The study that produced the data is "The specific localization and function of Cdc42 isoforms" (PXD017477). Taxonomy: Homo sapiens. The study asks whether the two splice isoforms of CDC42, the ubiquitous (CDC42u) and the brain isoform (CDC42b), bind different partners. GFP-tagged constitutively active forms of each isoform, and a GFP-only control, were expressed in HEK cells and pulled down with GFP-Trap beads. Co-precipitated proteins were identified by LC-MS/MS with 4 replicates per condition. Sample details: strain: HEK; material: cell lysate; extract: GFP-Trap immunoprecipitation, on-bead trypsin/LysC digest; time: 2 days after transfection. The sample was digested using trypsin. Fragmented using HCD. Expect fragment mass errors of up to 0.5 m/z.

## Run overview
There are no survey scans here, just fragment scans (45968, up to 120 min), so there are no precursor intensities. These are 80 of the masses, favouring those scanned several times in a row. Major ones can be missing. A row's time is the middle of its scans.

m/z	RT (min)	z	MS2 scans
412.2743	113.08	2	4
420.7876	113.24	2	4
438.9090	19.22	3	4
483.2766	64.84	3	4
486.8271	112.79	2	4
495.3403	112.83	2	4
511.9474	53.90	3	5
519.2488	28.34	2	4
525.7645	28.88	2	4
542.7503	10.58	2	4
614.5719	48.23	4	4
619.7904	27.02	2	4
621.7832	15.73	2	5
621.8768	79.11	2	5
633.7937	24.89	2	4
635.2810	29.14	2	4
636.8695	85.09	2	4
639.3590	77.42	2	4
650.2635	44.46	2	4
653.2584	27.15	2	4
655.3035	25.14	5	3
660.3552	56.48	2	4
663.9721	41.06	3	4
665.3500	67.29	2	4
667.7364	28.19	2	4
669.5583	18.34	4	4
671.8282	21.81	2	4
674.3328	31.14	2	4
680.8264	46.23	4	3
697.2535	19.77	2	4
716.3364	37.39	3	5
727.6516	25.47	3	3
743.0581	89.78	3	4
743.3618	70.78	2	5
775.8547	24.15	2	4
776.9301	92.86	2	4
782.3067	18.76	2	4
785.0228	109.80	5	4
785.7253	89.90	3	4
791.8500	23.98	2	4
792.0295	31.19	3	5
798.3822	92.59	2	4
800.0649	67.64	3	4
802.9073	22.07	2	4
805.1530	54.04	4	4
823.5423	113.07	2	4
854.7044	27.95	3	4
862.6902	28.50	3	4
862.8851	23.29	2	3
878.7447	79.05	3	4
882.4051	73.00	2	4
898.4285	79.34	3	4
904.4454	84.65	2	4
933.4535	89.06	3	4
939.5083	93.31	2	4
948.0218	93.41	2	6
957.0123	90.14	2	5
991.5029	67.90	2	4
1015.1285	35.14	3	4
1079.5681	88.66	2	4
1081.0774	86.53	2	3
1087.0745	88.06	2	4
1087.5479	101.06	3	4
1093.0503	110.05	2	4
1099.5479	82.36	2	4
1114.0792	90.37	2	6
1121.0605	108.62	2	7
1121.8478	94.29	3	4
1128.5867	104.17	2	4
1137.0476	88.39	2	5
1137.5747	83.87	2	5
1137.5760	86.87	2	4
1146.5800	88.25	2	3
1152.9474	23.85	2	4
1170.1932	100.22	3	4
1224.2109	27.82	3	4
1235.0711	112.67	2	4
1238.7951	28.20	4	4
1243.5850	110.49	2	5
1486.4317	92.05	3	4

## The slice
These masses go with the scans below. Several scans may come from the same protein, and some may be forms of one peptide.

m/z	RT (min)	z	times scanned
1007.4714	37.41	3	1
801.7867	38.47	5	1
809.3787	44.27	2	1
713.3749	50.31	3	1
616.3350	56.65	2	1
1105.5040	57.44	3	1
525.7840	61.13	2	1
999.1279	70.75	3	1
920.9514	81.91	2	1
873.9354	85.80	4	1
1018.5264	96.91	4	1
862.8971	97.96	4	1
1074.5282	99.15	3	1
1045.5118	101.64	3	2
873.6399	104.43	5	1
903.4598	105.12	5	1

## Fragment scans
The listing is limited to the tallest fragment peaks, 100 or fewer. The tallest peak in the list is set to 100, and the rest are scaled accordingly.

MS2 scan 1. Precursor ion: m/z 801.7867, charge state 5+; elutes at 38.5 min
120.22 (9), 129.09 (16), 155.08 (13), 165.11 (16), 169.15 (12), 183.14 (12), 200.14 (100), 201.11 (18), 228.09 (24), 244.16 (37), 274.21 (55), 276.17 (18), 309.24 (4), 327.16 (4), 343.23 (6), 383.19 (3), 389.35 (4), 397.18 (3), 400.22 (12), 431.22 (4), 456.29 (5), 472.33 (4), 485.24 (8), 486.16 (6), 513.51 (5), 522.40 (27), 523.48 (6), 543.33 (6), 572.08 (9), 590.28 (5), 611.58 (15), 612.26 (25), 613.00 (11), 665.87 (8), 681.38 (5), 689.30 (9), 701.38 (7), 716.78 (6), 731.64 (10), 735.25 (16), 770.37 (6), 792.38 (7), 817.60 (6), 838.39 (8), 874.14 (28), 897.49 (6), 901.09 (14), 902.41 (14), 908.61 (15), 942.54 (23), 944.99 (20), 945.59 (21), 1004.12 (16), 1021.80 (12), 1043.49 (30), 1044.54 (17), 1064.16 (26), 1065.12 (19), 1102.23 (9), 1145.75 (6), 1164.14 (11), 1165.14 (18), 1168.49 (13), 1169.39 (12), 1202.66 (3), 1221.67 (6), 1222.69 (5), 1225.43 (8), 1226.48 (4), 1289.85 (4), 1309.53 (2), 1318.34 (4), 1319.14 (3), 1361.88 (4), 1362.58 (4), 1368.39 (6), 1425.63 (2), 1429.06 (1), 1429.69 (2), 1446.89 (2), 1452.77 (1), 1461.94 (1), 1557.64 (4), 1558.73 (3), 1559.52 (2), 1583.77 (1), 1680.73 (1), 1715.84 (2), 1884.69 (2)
Putative peptide: NIDGIGDQEVIKPEN[Deamidated]GEHQDSTLKEDVPEQGKDDVR
P(correct): 45%
Other candidates: NIDGIGDQEVIKPENGEHQDSTLKEDVPEQGKDDVR picked at isotope +1, 35%; NIDGIGDQ[Deamidated]EVIKPENGEHQDSTLKEDVPEQGKDDVR, 10%
Protein: Putative E3 ubiquitin-protein ligase UBR7 (UBR7, Q8N806)
Peak annotations (best match): {"a2+": 200.14, "b2+": 228.09, "y2+": 274.21, "b3+": 343.23, "b4-NH3+": 383.19, "y3+": 389.35, "b4+": 400.22, "a5+": 485.24, "y9++": 522.40, "y10++": 572.08, "y6+": 689.30, "y7+": 817.60, "b24+++": 874.14, "y16++ or y24+++": 908.61, "b9+": 942.54, "y27+++ or y18-NH3++": 1021.80, "y9+": 1043.49, "y9+ isotope": 1044.54, "y31+++": 1165.14, "y32+++": 1202.66, "y33+++": 1221.67, "b16+": 1680.73}

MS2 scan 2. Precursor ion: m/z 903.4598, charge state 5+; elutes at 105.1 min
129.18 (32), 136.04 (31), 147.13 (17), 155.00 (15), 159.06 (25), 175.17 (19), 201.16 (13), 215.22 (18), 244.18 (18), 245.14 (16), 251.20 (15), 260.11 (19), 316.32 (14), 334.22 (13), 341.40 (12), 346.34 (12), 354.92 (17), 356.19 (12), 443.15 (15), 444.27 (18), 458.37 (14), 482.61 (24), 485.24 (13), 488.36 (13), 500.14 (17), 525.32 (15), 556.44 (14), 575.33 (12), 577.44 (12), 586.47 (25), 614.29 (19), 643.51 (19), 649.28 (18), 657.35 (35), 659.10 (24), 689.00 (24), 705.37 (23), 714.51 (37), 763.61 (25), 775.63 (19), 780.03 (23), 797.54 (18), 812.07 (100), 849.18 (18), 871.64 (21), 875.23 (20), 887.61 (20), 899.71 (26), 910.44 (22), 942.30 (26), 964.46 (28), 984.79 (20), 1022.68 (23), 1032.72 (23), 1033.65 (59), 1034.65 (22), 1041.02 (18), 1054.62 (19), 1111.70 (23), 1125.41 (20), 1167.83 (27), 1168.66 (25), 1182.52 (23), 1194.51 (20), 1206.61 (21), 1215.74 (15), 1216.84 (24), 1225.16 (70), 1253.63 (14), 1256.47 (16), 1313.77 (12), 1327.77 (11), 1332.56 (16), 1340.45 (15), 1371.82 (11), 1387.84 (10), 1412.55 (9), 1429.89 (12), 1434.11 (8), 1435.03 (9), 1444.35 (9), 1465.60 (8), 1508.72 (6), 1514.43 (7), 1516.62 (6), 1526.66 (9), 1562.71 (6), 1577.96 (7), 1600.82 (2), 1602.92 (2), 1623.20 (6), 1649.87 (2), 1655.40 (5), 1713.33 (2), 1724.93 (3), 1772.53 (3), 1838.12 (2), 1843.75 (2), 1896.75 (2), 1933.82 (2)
Putative peptide: HILRPYLAFDSILCEALQHN[+0.9840]LPPFTPPPHTEDSVYPMPR
P(correct): 50%
Other candidates: HILRPYLAFDSILCEALQ[+0.9840]HNLPPFTPPPHTEDSVYPMPR, 15%; HILRPYLAFDSILCEALQHNLPPFTPPPHTEDSVYPMPR picked at isotope +1, 5%; anything else, 30%
Protein: Nuclear cap-binding protein subunit 1 (NCBP1, Q09161), if the peptide is right
Peak annotations (best match): {"immonium Y": 136.04, "y1+": 175.17, "b2+": 251.20, "y8++ or b8++": 482.61, "y4+": 500.14, "b9++": 556.44, "b11++": 657.35, "y14++": 812.07, "y8+ or b8+": 964.46, "y10+": 1194.51, "y21++": 1215.74, "b21++": 1225.16, "y24++": 1371.82, "y13-NH3+": 1508.72, "y28++": 1600.82}

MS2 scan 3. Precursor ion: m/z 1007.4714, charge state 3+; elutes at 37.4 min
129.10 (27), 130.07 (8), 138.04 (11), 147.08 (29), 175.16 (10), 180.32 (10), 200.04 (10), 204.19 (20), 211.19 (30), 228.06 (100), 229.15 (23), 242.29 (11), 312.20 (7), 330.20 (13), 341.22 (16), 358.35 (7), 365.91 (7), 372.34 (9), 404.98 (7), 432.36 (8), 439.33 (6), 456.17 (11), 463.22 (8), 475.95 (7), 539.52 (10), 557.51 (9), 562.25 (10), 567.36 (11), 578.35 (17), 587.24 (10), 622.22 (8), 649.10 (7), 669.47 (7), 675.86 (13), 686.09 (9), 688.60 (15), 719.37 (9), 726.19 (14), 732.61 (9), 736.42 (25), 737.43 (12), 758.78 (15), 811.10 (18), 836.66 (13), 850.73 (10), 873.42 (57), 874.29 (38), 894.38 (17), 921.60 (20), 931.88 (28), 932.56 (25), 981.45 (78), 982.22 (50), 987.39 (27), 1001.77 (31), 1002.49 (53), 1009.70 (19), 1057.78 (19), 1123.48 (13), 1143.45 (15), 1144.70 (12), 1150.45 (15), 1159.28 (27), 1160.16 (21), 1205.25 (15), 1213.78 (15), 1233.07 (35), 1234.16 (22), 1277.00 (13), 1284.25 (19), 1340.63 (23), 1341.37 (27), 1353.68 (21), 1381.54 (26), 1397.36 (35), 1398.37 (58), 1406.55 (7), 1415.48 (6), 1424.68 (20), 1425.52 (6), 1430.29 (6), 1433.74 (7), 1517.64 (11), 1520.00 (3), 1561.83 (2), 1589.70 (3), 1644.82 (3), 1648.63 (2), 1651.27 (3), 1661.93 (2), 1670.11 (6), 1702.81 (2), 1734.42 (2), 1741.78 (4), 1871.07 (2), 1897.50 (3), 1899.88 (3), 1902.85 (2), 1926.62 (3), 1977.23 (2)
Putative peptide: VQIDTFKENENGEYTEHLHSASCQIK
P(correct): 90%
Protein: Alpha-globin transcription factor CP2 (TFCP2, Q12800)
Peak annotations: {"y1-H2O+": 129.10, "y1+": 147.08, "a2+": 200.04, "b2-NH3+": 211.19, "b2+": 228.06, "b3+": 341.22, "b4-NH3+": 439.33, "b4+": 456.17, "y5+": 578.35, "b12++": 688.60, "y7-NH3+": 719.37, "y7+": 736.42, "y7+ isotope": 737.43, "y13++": 758.78, "y8+": 873.42, "y8+ isotope": 874.29, "y23+++": 894.38, "y24+++": 931.88, "precursor-H2O+++": 1001.77, "y10+": 1123.48, "b19++": 1143.45, "y20++": 1159.28, "y23++": 1340.63, "y12+": 1353.68, "b24++": 1381.54, "y24++": 1397.36, "y15+": 1702.81}

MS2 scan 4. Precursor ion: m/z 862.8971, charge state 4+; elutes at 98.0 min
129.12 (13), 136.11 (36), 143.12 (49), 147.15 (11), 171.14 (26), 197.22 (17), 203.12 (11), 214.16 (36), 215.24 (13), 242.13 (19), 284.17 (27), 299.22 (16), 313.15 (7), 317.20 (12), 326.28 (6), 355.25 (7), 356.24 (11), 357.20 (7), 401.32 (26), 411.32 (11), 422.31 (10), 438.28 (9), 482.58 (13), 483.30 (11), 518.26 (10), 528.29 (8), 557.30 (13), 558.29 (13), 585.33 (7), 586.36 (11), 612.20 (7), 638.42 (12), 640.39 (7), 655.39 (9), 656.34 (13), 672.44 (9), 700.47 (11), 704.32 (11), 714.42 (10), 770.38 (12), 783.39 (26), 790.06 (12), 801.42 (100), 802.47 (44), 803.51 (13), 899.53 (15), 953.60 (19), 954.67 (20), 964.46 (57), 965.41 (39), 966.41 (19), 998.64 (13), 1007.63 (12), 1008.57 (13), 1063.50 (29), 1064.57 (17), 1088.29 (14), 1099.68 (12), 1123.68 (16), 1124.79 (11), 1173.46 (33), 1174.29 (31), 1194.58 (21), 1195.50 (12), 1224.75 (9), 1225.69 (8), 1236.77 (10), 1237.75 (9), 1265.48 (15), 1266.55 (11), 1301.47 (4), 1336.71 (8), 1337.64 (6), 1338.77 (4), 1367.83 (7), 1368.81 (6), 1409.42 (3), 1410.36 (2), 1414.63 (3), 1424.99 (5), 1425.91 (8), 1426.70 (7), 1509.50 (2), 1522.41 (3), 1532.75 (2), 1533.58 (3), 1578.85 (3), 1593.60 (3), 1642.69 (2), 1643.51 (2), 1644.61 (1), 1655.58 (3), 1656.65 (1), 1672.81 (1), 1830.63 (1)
Putative peptide: AVQGMLDFDYVCSRDEPSVAAMVYPFTGDHK
P(correct): 90%
Protein: ATP-citrate synthase (ACLY, P53396)
Peak annotations: {"y1-H2O+": 129.12, "immonium Y": 136.11, "a2+": 143.12, "y1+": 147.15, "b2+": 171.14, "y2+": 284.17, "b3+": 299.22, "b4+": 356.24, "y7++": 401.32, "y4-H2O+": 438.28, "y5+": 557.30, "y6+": 704.32, "y21+++": 770.38, "y7-H2O+": 783.39, "y7+": 801.42, "y7+ isotope": 802.47, "y8+": 964.46, "y8+ isotope": 965.41, "b18-H2O++": 998.64, "b18++": 1007.63, "y9+": 1063.50, "y9+ isotope": 1064.57, "y10+": 1194.58, "y10+ isotope": 1195.50, "y22++": 1236.77, "y11+": 1265.48, "y11+ isotope": 1266.55, "y12+": 1336.71, "y12+ isotope": 1337.64, "y24++": 1367.83, "b30-H2O++": 1642.69}

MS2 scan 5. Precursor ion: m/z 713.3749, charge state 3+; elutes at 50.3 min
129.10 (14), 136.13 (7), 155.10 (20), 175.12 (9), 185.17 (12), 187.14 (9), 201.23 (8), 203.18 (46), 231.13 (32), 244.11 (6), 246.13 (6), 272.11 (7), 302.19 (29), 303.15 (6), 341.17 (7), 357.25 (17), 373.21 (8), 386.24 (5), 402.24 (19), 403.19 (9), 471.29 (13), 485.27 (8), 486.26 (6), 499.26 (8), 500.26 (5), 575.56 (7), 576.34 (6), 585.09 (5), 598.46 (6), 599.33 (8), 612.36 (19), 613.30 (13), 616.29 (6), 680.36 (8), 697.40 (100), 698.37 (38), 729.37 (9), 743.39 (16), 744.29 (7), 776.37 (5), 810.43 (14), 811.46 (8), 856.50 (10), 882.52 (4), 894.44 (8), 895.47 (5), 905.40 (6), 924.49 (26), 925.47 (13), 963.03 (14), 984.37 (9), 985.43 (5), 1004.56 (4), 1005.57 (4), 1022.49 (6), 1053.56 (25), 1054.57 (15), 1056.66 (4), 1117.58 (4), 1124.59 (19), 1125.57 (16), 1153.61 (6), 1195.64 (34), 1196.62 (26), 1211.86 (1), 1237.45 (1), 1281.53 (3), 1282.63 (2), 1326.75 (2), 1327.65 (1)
Putative peptide: AISTNSELSTFRSDILDLR
P(correct): 98%
Protein: Collectin-12 (COLEC12, Q5KU26)
Peak annotations: {"y1+": 175.12, "b2+": 185.17, "b4++": 187.14, "b3+": 272.11, "b4+": 373.21, "y3-NH3+": 386.24, "y4-NH3+": 499.26, "y5-NH3+": 612.36, "b13++": 697.40, "b10+": 1004.56, "y9-NH3+": 1117.58}

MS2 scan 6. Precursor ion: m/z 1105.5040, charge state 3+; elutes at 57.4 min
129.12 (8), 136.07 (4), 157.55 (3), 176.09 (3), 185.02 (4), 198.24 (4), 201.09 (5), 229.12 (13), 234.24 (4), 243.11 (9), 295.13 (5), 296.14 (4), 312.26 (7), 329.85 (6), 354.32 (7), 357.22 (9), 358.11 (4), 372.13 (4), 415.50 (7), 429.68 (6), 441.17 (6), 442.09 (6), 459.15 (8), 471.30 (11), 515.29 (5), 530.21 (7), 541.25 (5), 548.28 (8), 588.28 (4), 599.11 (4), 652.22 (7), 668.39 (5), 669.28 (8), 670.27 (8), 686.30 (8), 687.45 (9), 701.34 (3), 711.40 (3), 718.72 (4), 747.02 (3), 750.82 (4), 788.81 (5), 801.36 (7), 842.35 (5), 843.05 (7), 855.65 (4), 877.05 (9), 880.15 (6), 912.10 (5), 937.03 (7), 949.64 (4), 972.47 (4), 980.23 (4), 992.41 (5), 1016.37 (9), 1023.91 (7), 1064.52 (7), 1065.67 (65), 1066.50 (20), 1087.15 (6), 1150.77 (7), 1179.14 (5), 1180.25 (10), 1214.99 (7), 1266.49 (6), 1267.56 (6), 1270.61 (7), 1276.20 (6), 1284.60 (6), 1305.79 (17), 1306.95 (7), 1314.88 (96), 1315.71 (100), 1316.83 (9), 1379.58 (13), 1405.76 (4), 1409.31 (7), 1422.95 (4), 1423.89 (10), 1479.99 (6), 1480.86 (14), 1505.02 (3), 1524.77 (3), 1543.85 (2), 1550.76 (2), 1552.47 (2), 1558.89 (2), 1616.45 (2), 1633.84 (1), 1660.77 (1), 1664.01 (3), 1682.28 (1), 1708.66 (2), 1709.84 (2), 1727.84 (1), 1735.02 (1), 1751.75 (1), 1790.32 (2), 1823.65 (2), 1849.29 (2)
Putative peptide: VEQNSEPCAGSSSESDLQTVFKNESLNAESK
P(correct): 90%
Protein: Putative E3 ubiquitin-protein ligase UBR7 (UBR7, Q8N806)
Peak annotations: {"y1-H2O+": 129.12, "a2+": 201.09, "b2+": 229.12, "y2+": 234.24, "b3+": 357.22, "b4+": 471.30, "b5-NH3+": 541.25, "y5+": 548.28, "b6-H2O+": 669.28, "b6+": 687.45, "b15++": 747.02, "y25+++": 877.05, "y16++": 912.10, "b20-H2O++ or b20-NH3++": 1016.37, "y21++": 1150.77, "y22++": 1179.14, "y25-H2O++": 1305.79, "y25++": 1314.88, "y26++": 1379.58}

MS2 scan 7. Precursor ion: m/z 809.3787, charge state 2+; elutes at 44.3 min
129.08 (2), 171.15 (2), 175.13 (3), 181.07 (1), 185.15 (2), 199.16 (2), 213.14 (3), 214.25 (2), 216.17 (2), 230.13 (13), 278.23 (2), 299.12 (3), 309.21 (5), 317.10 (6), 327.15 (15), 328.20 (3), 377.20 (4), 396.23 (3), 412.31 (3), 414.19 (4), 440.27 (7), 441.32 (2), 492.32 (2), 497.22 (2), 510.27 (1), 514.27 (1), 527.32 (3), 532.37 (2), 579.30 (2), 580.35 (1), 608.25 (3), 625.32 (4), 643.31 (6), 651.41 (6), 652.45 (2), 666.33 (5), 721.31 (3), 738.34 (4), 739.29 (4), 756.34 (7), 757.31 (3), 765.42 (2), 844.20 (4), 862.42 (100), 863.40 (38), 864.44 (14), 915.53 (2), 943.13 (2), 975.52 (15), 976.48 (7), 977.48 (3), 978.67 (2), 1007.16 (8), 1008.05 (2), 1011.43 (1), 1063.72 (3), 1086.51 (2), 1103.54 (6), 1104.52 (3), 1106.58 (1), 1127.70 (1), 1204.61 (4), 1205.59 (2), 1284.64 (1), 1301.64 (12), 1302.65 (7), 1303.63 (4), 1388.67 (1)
Putative peptide: NDSPTQIPVSSDVCR
P(correct): 90%
Protein: TBC1 domain family member 15 (TBC1D15, Q8TC07)
Peak annotations: {"y1+": 175.13, "b2-NH3+": 213.14, "b2+": 230.13, "y2+": 278.23, "b3-H2O+": 299.12, "b3+": 317.10, "y3+": 377.20, "b4-H2O+": 396.23, "b4+": 414.19, "y4+": 492.32, "b5-H2O+": 497.22, "y5+": 579.30, "b6-H2O+": 625.32, "b6+": 643.31, "y12++": 651.41, "y6+": 666.33, "b7-H2O+": 738.34, "b7-NH3+": 739.29, "b7+": 756.34, "b7+ isotope": 757.31, "y7+": 765.42, "y8+": 862.42, "y8+ isotope": 863.40, "y9+": 975.52, "y9+ isotope": 976.48, "y10+": 1103.54, "y10+ isotope": 1104.52, "y11+": 1204.61, "y11+ isotope": 1205.59, "y12+": 1301.64, "y12+ isotope": 1302.65}

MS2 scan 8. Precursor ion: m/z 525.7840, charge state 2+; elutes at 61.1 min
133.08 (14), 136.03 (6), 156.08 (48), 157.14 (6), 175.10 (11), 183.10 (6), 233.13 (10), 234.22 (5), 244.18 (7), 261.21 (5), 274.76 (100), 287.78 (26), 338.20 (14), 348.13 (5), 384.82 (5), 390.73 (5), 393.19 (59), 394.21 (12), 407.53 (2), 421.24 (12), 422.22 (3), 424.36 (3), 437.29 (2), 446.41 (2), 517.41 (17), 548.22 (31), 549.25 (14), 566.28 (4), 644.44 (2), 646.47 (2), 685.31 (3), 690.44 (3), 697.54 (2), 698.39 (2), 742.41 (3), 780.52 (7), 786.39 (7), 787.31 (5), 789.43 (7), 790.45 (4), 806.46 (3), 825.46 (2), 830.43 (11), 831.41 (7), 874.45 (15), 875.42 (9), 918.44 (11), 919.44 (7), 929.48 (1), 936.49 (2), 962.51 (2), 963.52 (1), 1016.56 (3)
Putative peptide: no reliable match

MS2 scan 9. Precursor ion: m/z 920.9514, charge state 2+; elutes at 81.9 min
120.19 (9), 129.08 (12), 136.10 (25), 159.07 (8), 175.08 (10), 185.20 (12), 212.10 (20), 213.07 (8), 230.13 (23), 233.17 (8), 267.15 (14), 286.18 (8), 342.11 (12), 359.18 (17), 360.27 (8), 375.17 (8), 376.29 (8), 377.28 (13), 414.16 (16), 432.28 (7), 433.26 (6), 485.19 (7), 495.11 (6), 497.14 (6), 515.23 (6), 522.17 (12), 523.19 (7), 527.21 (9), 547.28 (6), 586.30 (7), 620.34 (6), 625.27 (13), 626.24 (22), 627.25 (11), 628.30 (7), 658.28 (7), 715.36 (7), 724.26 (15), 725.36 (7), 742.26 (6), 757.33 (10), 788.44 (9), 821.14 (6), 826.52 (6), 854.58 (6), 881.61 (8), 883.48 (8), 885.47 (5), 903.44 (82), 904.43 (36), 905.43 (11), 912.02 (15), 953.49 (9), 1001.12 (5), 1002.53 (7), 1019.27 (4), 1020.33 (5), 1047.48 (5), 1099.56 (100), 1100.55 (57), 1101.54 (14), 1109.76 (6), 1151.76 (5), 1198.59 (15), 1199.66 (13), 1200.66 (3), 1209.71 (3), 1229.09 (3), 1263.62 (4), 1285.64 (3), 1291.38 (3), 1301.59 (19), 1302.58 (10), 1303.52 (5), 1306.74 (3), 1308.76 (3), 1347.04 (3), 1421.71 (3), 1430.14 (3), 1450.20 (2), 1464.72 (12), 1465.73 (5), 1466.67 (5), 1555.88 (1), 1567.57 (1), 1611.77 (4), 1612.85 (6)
Putative peptide: QTFYCVPVPGESTWVK
P(correct): 90%
Protein: Mini-chromosome maintenance complex-binding protein (MCMBP, Q9BTE3)
Peak annotations: {"immonium F": 120.19, "y1-H2O+": 129.08, "immonium Y": 136.10, "immonium W": 159.07, "b2-H2O+": 212.10, "b2+": 230.13, "b3-H2O+": 359.18, "b3+": 377.28, "y3-H2O+": 414.16, "y3+": 432.28, "y4-H2O+": 515.23, "b4-H2O+": 522.17, "y5+": 620.34, "b5-H2O+": 625.27, "b5-NH3+": 626.24, "b5-NH3+ isotope": 627.25, "b6-H2O+": 724.26, "b6+": 742.26, "y7-H2O+": 788.44, "y8-H2O+": 885.47, "y8+": 903.44, "y8+ isotope": 904.43, "precursor-H2O++": 912.02, "y9+": 1002.53, "y10+": 1099.56, "y10+ isotope": 1100.55, "y11+": 1198.59, "y11+ isotope": 1199.66, "y12+": 1301.59, "y12+ isotope": 1302.58, "y13+": 1464.72, "y13+ isotope": 1465.73, "y14+": 1611.77}

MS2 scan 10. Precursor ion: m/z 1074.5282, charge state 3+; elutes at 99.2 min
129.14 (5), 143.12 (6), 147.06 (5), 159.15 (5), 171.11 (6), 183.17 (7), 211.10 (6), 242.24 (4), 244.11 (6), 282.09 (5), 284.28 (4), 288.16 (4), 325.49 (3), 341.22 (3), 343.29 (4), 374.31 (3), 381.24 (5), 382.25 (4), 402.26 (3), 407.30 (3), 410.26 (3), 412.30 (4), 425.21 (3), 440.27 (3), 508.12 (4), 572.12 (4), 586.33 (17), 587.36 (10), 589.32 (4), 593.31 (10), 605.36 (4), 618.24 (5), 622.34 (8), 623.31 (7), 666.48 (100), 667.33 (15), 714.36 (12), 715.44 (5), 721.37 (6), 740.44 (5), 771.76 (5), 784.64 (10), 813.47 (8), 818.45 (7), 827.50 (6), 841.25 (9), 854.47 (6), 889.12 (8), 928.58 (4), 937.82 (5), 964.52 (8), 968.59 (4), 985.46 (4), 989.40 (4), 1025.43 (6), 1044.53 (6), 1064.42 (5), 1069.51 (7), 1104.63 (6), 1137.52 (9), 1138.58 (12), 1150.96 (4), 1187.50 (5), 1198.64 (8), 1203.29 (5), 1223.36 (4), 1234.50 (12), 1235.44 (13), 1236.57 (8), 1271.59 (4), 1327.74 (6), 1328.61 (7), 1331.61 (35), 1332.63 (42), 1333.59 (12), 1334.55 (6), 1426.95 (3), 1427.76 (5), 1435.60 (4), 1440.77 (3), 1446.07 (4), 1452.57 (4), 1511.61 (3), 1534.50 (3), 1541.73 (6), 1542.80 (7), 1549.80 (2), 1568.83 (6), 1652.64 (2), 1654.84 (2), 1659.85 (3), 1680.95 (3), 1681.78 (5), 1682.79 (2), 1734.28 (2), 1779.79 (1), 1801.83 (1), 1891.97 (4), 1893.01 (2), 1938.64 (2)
Putative peptide: VAATSLGNLTNHGSEDLPLPPGWSVDWTMR
P(correct): 99%
Protein: Protein salvador homolog 1 (SAV1, Q9H4B6)
Peak annotations: {"a2+": 143.12, "immonium W": 159.15, "b2+": 171.11, "b3+": 242.24, "y2-H2O+": 288.16, "b4+": 343.29, "a5+": 402.26, "y3+": 407.30, "b5-H2O+": 412.30, "y4+": 593.31, "y11++": 666.48, "b8+": 714.36, "b8+ isotope": 715.44, "b16++": 784.64, "b9+": 827.50, "b17++": 841.25, "b18++": 889.12, "b10+": 928.58, "y9+": 1137.52, "y20-H2O++": 1138.58, "y10+": 1234.50, "y11+": 1331.61, "y12-NH3+": 1427.76, "y13+": 1541.73, "y13+ isotope": 1542.80, "y14+": 1654.84, "b17+": 1680.95}

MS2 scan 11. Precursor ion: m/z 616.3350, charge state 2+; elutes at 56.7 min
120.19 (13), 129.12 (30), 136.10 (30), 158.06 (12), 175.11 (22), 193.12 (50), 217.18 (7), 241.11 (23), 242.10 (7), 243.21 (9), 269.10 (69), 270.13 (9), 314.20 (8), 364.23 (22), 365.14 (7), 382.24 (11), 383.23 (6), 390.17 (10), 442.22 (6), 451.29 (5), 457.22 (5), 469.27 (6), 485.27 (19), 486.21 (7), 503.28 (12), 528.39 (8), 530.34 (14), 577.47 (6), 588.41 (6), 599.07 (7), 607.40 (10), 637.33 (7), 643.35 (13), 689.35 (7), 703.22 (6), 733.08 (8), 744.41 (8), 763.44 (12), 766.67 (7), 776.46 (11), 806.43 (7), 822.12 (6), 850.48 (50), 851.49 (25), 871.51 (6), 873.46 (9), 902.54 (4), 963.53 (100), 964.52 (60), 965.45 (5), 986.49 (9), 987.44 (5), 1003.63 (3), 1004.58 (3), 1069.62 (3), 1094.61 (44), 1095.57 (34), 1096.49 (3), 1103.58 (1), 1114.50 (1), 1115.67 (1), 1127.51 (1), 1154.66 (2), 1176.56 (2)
Putative peptide: HMISFLLGASR
P(correct): 99%
Protein: Ubiquitin carboxyl-terminal hydrolase 24 (USP24, Q9UPU5)
Peak annotations: {"immonium F": 120.19, "y1-NH3+": 158.06, "y1+": 175.11, "a2+": 241.11, "y5-H2O++": 243.21, "b2+": 269.10, "b3-H2O+": 364.23, "b3-H2O+ isotope": 365.14, "b3+ or y7++": 382.24, "y4+": 390.17, "b4-H2O+": 451.29, "b4+": 469.27, "y5-H2O+": 485.27, "y5+": 503.28, "precursor-H2O++": 607.40, "y7+": 763.44, "y8+": 850.48, "y8+ isotope": 851.49, "a8+": 871.51, "y9+": 963.53, "y9+ isotope": 964.52, "y10+": 1094.61, "y10+ isotope": 1095.57}

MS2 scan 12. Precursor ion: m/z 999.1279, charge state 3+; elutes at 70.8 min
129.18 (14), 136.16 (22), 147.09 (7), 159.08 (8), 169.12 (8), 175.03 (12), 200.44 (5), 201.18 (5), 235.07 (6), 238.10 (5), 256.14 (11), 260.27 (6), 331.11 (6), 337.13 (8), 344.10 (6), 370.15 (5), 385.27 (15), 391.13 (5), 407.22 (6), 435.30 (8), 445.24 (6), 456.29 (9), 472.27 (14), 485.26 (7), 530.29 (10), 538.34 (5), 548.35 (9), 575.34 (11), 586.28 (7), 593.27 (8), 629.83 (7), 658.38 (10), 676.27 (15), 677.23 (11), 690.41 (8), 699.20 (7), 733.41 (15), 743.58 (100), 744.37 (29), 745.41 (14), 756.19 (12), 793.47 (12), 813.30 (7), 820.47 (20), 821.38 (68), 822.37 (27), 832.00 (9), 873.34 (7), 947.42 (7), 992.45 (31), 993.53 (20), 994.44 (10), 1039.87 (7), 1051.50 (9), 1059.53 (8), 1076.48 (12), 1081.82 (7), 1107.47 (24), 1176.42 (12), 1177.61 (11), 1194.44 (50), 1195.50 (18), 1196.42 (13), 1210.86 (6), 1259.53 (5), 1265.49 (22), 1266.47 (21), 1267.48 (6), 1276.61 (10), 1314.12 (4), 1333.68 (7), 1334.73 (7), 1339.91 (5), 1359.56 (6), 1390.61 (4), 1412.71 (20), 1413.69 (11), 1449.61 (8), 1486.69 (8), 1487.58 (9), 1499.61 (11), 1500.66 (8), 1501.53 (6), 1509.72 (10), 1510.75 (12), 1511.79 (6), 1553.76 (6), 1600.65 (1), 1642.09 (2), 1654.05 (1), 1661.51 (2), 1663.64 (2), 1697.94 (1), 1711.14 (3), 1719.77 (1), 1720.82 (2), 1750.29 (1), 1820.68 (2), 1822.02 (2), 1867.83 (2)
Putative peptide: KYSDVEVPASVTGYSFASDGDSGTCSPLR
P(correct): 90%
Protein: Alpha-adducin (ADD1, P35611)
Peak annotations: {"immonium Y": 136.16, "y1+": 175.03, "y3+": 385.27, "y4+": 472.27, "y5+": 575.34, "b5+": 593.27, "y6-H2O+ or b13-H2O++": 658.38, "y6+": 676.27, "y7+": 733.41, "a7+": 793.47, "y8+": 820.47, "b7+": 821.38, "b7+ isotope": 822.37, "y16++": 832.00, "y10+": 992.45, "y10+ isotope": 993.53, "b10-NH3+": 1059.53, "b10+": 1076.48, "y11+": 1107.47, "y12-H2O+": 1176.42, "y12+": 1194.44, "y12+ isotope": 1195.50, "b12-NH3+": 1259.53, "y13+": 1265.49, "y13+ isotope": 1266.47, "b12+": 1276.61, "b13+": 1333.68, "b13+ isotope": 1334.73, "y14+": 1412.71, "y14+ isotope": 1413.69, "y15+": 1499.61, "y15+ isotope": 1500.66, "y17+": 1719.77, "y17+ isotope": 1720.82, "y18+": 1820.68}

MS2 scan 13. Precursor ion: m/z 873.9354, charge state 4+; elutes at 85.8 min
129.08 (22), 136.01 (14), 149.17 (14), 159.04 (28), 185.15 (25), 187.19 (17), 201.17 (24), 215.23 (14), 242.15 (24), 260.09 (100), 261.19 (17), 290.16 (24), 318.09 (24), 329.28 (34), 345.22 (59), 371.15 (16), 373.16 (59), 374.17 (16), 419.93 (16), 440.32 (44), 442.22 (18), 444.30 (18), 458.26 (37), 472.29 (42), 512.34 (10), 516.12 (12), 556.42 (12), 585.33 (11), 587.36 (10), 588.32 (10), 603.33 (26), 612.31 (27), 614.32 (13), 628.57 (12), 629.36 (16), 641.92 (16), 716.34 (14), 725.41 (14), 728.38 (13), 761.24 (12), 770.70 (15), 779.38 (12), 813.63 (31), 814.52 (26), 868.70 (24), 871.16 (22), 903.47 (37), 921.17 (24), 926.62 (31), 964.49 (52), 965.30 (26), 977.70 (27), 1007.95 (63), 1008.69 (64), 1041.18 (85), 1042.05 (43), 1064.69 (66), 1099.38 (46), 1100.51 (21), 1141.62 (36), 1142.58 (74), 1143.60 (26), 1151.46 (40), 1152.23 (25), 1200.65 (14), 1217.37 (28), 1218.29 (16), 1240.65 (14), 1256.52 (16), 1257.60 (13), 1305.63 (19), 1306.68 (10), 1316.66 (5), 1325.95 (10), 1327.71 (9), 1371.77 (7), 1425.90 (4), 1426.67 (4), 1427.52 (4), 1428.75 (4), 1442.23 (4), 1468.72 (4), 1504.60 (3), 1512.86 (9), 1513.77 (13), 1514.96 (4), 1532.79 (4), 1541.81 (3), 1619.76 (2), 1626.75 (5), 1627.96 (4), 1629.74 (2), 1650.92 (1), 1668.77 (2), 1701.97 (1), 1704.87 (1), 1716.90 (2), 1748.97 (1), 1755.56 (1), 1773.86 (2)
Putative peptide: SGDIVMIQSEHTGAIDVLSADLESADLLGDHRK
P(correct): 99%
Protein: Protein TMED8 (TMED8, Q6PL24)
Peak annotations: {"y1-H2O+": 129.08, "b4++": 187.19, "b3-H2O+": 242.15, "b3+": 260.09, "a4+": 345.22, "b4+": 373.16, "b4+ isotope": 374.17, "y7++": 419.93, "y3+": 440.32, "b5+": 472.29, "y10++": 556.42, "b6-H2O+": 585.33, "b6+": 603.33, "y5+": 612.31, "b7+": 716.34, "y6+": 725.41, "b15++ or y14++": 770.70, "a9+": 903.47, "y26+++": 926.62, "y27+++": 964.49, "y18++ or b19++": 977.70, "y28+++": 1007.95, "y29+++": 1041.18, "y23++": 1217.37, "y11+": 1240.65, "b14+": 1426.67, "b14+ isotope": 1427.52, "y13+": 1468.72, "y15+": 1626.75}

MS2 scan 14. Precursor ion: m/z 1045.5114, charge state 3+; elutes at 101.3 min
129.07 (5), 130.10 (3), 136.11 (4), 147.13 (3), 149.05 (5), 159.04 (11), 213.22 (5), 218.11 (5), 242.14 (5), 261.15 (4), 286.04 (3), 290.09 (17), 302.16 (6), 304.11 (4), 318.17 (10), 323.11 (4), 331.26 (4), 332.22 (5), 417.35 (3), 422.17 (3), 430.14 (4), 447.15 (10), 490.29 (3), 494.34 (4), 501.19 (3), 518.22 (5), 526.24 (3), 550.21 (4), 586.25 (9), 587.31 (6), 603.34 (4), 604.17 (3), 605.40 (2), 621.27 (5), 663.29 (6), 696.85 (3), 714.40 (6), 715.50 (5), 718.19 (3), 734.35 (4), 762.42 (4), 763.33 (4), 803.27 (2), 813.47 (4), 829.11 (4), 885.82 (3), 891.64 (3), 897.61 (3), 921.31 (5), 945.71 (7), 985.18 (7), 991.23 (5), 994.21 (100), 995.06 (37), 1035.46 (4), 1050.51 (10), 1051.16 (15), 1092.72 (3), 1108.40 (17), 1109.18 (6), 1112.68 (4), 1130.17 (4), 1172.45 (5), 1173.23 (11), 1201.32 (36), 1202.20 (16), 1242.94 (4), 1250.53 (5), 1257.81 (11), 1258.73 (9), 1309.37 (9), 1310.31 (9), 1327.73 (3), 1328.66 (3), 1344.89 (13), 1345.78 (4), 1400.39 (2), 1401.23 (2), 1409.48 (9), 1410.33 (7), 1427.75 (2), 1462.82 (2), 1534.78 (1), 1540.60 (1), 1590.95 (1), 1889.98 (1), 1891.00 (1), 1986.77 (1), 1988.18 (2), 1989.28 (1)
Putative peptide: WMEACLGEDLPPTTELEEGLRNGVYLAK
P(correct): 90%
Protein: Ras GTPase-activating-like protein IQGAP1 (IQGAP1, P46940)
Peak annotations: {"y1-H2O+": 129.07, "immonium Y": 136.11, "y1+": 147.13, "immonium W": 159.04, "y2+": 218.11, "a2+": 290.09, "b2+": 318.17, "y3+": 331.26, "b3+": 447.15, "y4+": 494.34, "b4+": 518.22, "b5-H2O+": 603.34, "b5+": 621.27, "b6+": 734.35, "y17++": 945.71, "y18++": 994.21, "b9+": 1035.46, "y19++": 1050.51, "y20++ or b20++": 1108.40, "y22++": 1201.32, "y23++": 1257.81, "y24++": 1309.37, "y25++": 1344.89, "y26++": 1409.48, "y14+": 1590.95, "y17+": 1889.98, "y17+ isotope": 1891.00}

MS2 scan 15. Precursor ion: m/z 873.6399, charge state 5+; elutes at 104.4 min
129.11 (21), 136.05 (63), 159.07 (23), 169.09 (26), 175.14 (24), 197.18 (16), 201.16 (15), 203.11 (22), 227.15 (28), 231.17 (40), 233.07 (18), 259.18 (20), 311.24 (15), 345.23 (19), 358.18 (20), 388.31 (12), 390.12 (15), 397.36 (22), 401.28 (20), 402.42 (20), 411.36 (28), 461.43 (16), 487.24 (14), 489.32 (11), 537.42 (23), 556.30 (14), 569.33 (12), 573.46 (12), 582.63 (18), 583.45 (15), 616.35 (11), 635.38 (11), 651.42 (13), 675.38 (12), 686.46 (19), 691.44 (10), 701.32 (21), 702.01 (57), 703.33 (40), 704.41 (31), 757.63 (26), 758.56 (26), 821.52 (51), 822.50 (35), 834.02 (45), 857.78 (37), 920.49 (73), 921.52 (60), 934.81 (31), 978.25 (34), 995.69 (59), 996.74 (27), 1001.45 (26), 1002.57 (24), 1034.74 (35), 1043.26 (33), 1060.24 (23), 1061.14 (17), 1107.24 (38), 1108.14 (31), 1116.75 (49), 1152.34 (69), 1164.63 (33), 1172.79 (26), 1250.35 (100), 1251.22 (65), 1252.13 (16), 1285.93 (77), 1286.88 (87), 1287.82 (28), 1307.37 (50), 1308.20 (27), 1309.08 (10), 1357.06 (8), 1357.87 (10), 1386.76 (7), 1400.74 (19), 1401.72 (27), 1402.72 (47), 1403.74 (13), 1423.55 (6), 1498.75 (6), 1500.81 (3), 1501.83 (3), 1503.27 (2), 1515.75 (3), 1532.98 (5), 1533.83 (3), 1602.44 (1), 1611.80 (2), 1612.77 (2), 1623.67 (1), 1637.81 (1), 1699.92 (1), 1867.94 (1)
Putative peptide: KQLWFPSNYVEEMVNPVALEPEREHLDENSPLGDLLR
P(correct): 90%
Protein: 1-phosphatidylinositol 4,5-bisphosphate phosphodiesterase gamma-1 (PLCG1, P19174)
Peak annotations: {"b2++": 129.11, "immonium Y": 136.05, "immonium W": 159.07, "y1+": 175.14, "y3++": 201.16, "y3+": 401.28, "b4+": 556.30, "y5+": 573.46, "a5+": 675.38, "y6+": 686.46, "b5+": 703.33, "y22+++": 834.02, "y17++": 995.69, "b8+": 1001.45, "y27+++": 1034.74, "y18++": 1060.24, "y19++": 1116.75, "y20++": 1152.34, "b9+": 1164.63, "y22++": 1250.35, "y23++": 1307.37, "y24++": 1357.06, "b25-H2O++": 1503.27}

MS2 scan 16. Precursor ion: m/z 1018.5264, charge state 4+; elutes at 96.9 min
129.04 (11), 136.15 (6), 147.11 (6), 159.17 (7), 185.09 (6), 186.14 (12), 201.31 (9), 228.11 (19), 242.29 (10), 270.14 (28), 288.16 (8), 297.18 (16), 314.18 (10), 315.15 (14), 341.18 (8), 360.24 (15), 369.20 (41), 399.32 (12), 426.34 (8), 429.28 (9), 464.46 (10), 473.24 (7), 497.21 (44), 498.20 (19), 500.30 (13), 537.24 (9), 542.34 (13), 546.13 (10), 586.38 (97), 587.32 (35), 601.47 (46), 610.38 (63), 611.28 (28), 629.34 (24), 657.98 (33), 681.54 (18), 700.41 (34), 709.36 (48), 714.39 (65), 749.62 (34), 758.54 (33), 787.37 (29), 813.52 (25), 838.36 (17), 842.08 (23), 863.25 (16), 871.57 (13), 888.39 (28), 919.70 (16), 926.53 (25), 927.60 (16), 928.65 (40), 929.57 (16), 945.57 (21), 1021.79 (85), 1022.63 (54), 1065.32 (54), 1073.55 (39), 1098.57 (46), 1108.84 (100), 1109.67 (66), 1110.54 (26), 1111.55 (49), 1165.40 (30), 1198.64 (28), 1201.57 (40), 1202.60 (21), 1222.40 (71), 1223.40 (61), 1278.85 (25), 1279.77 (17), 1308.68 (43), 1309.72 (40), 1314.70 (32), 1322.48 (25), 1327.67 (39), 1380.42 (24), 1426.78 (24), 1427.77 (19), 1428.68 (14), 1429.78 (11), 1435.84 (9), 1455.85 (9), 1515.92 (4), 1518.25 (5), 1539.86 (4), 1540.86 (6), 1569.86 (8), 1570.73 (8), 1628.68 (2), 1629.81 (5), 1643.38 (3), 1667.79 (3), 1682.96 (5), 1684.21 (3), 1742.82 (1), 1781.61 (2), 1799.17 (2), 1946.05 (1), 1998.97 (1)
Putative peptide: RLETEASTGQQLNSLNLSSPFDLNFPLPGEKGPACLVK
P(correct): 90%
Protein: Mini-chromosome maintenance complex-binding protein (MCMBP, Q9BTE3)
Peak annotations: {"y1-H2O+ or a1+": 129.04, "y1+": 147.11, "y2-H2O+": 228.11, "b2+": 270.14, "b5++": 315.15, "y3-H2O+": 341.18, "b3+": 399.32, "b4+": 500.30, "b10++": 537.24, "b11++": 601.47, "b5+": 629.34, "b12++": 657.98, "y19+++": 681.54, "b6+": 700.41, "b14++": 758.54, "b7+": 787.37, "y16++": 842.08, "b8+": 888.39, "y9-H2O+": 926.53, "y9-H2O+ isotope": 927.60, "b17++": 928.65, "b9+": 945.57, "y19++": 1021.79, "y20++": 1065.32, "b10+": 1073.55, "y11+": 1098.57, "y21++": 1108.84, "y22++": 1165.40, "b11+": 1201.57, "b11+ isotope": 1202.60, "y23++": 1222.40, "y24++": 1278.85, "y13+": 1308.68, "y13+ isotope": 1309.72, "b12+": 1314.70, "y25++": 1322.48, "y27-H2O++": 1426.78, "y27++": 1435.84, "y14+": 1455.85, "b14+": 1515.92, "y15+": 1569.86, "y15+ isotope": 1570.73, "y16+": 1682.96, "b16+": 1742.82}

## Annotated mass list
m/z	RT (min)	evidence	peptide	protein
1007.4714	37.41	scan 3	VQIDTFKENENGEYTEHLHSASCQIK	TFCP2
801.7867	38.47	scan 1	NIDGIGDQEVIKPEN[Deamidated]GEHQDSTLKEDVPEQGKDDVR (modification uncertain)	UBR7
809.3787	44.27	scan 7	NDSPTQIPVSSDVCR	TBC1D15
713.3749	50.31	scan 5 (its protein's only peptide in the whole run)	AISTNSELSTFRSDILDLR	COLEC12 (rests on one peptide)
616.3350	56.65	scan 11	HMISFLLGASR	USP24
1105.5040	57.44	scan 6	VEQNSEPCAGSSSESDLQTVFKNESLNAESK	UBR7
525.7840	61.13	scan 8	no label	-
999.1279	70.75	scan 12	KYSDVEVPASVTGYSFASDGDSGTCSPLR	ADD1
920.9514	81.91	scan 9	QTFYCVPVPGESTWVK	MCMBP
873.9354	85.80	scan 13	SGDIVMIQSEHTGAIDVLSADLESADLLGDHRK	TMED8
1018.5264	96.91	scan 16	RLETEASTGQQLNSLNLSSPFDLNFPLPGEKGPACLVK	MCMBP
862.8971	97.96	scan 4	AVQGMLDFDYVCSRDEPSVAAMVYPFTGDHK	ACLY
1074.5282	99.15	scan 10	VAATSLGNLTNHGSEDLPLPPGWSVDWTMR	SAV1
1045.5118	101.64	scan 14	WMEACLGEDLPPTTELEEGLRNGVYLAK	IQGAP1
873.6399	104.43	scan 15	KQLWFPSNYVEEMVNPVALEPEREHLDENSPLGDLLR	PLCG1
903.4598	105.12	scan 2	HILRPYLAFDSILCEALQHN[+0.9840]LPPFTPPPHTEDSVYPMPR (uncertain)	NCBP1, if the peptide is right

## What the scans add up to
- Scans 1 and 6: 2 peptides of Putative E3 ubiquitin-protein ligase UBR7 (UBR7, Q8N806). These scans cover residues 214-249 and 253-283 of its 425 residues.
- Scans 9 and 16: 2 peptides of Mini-chromosome maintenance complex-binding protein (MCMBP, Q9BTE3). These scans cover residues 127-142 and 205-242 of its 642 residues.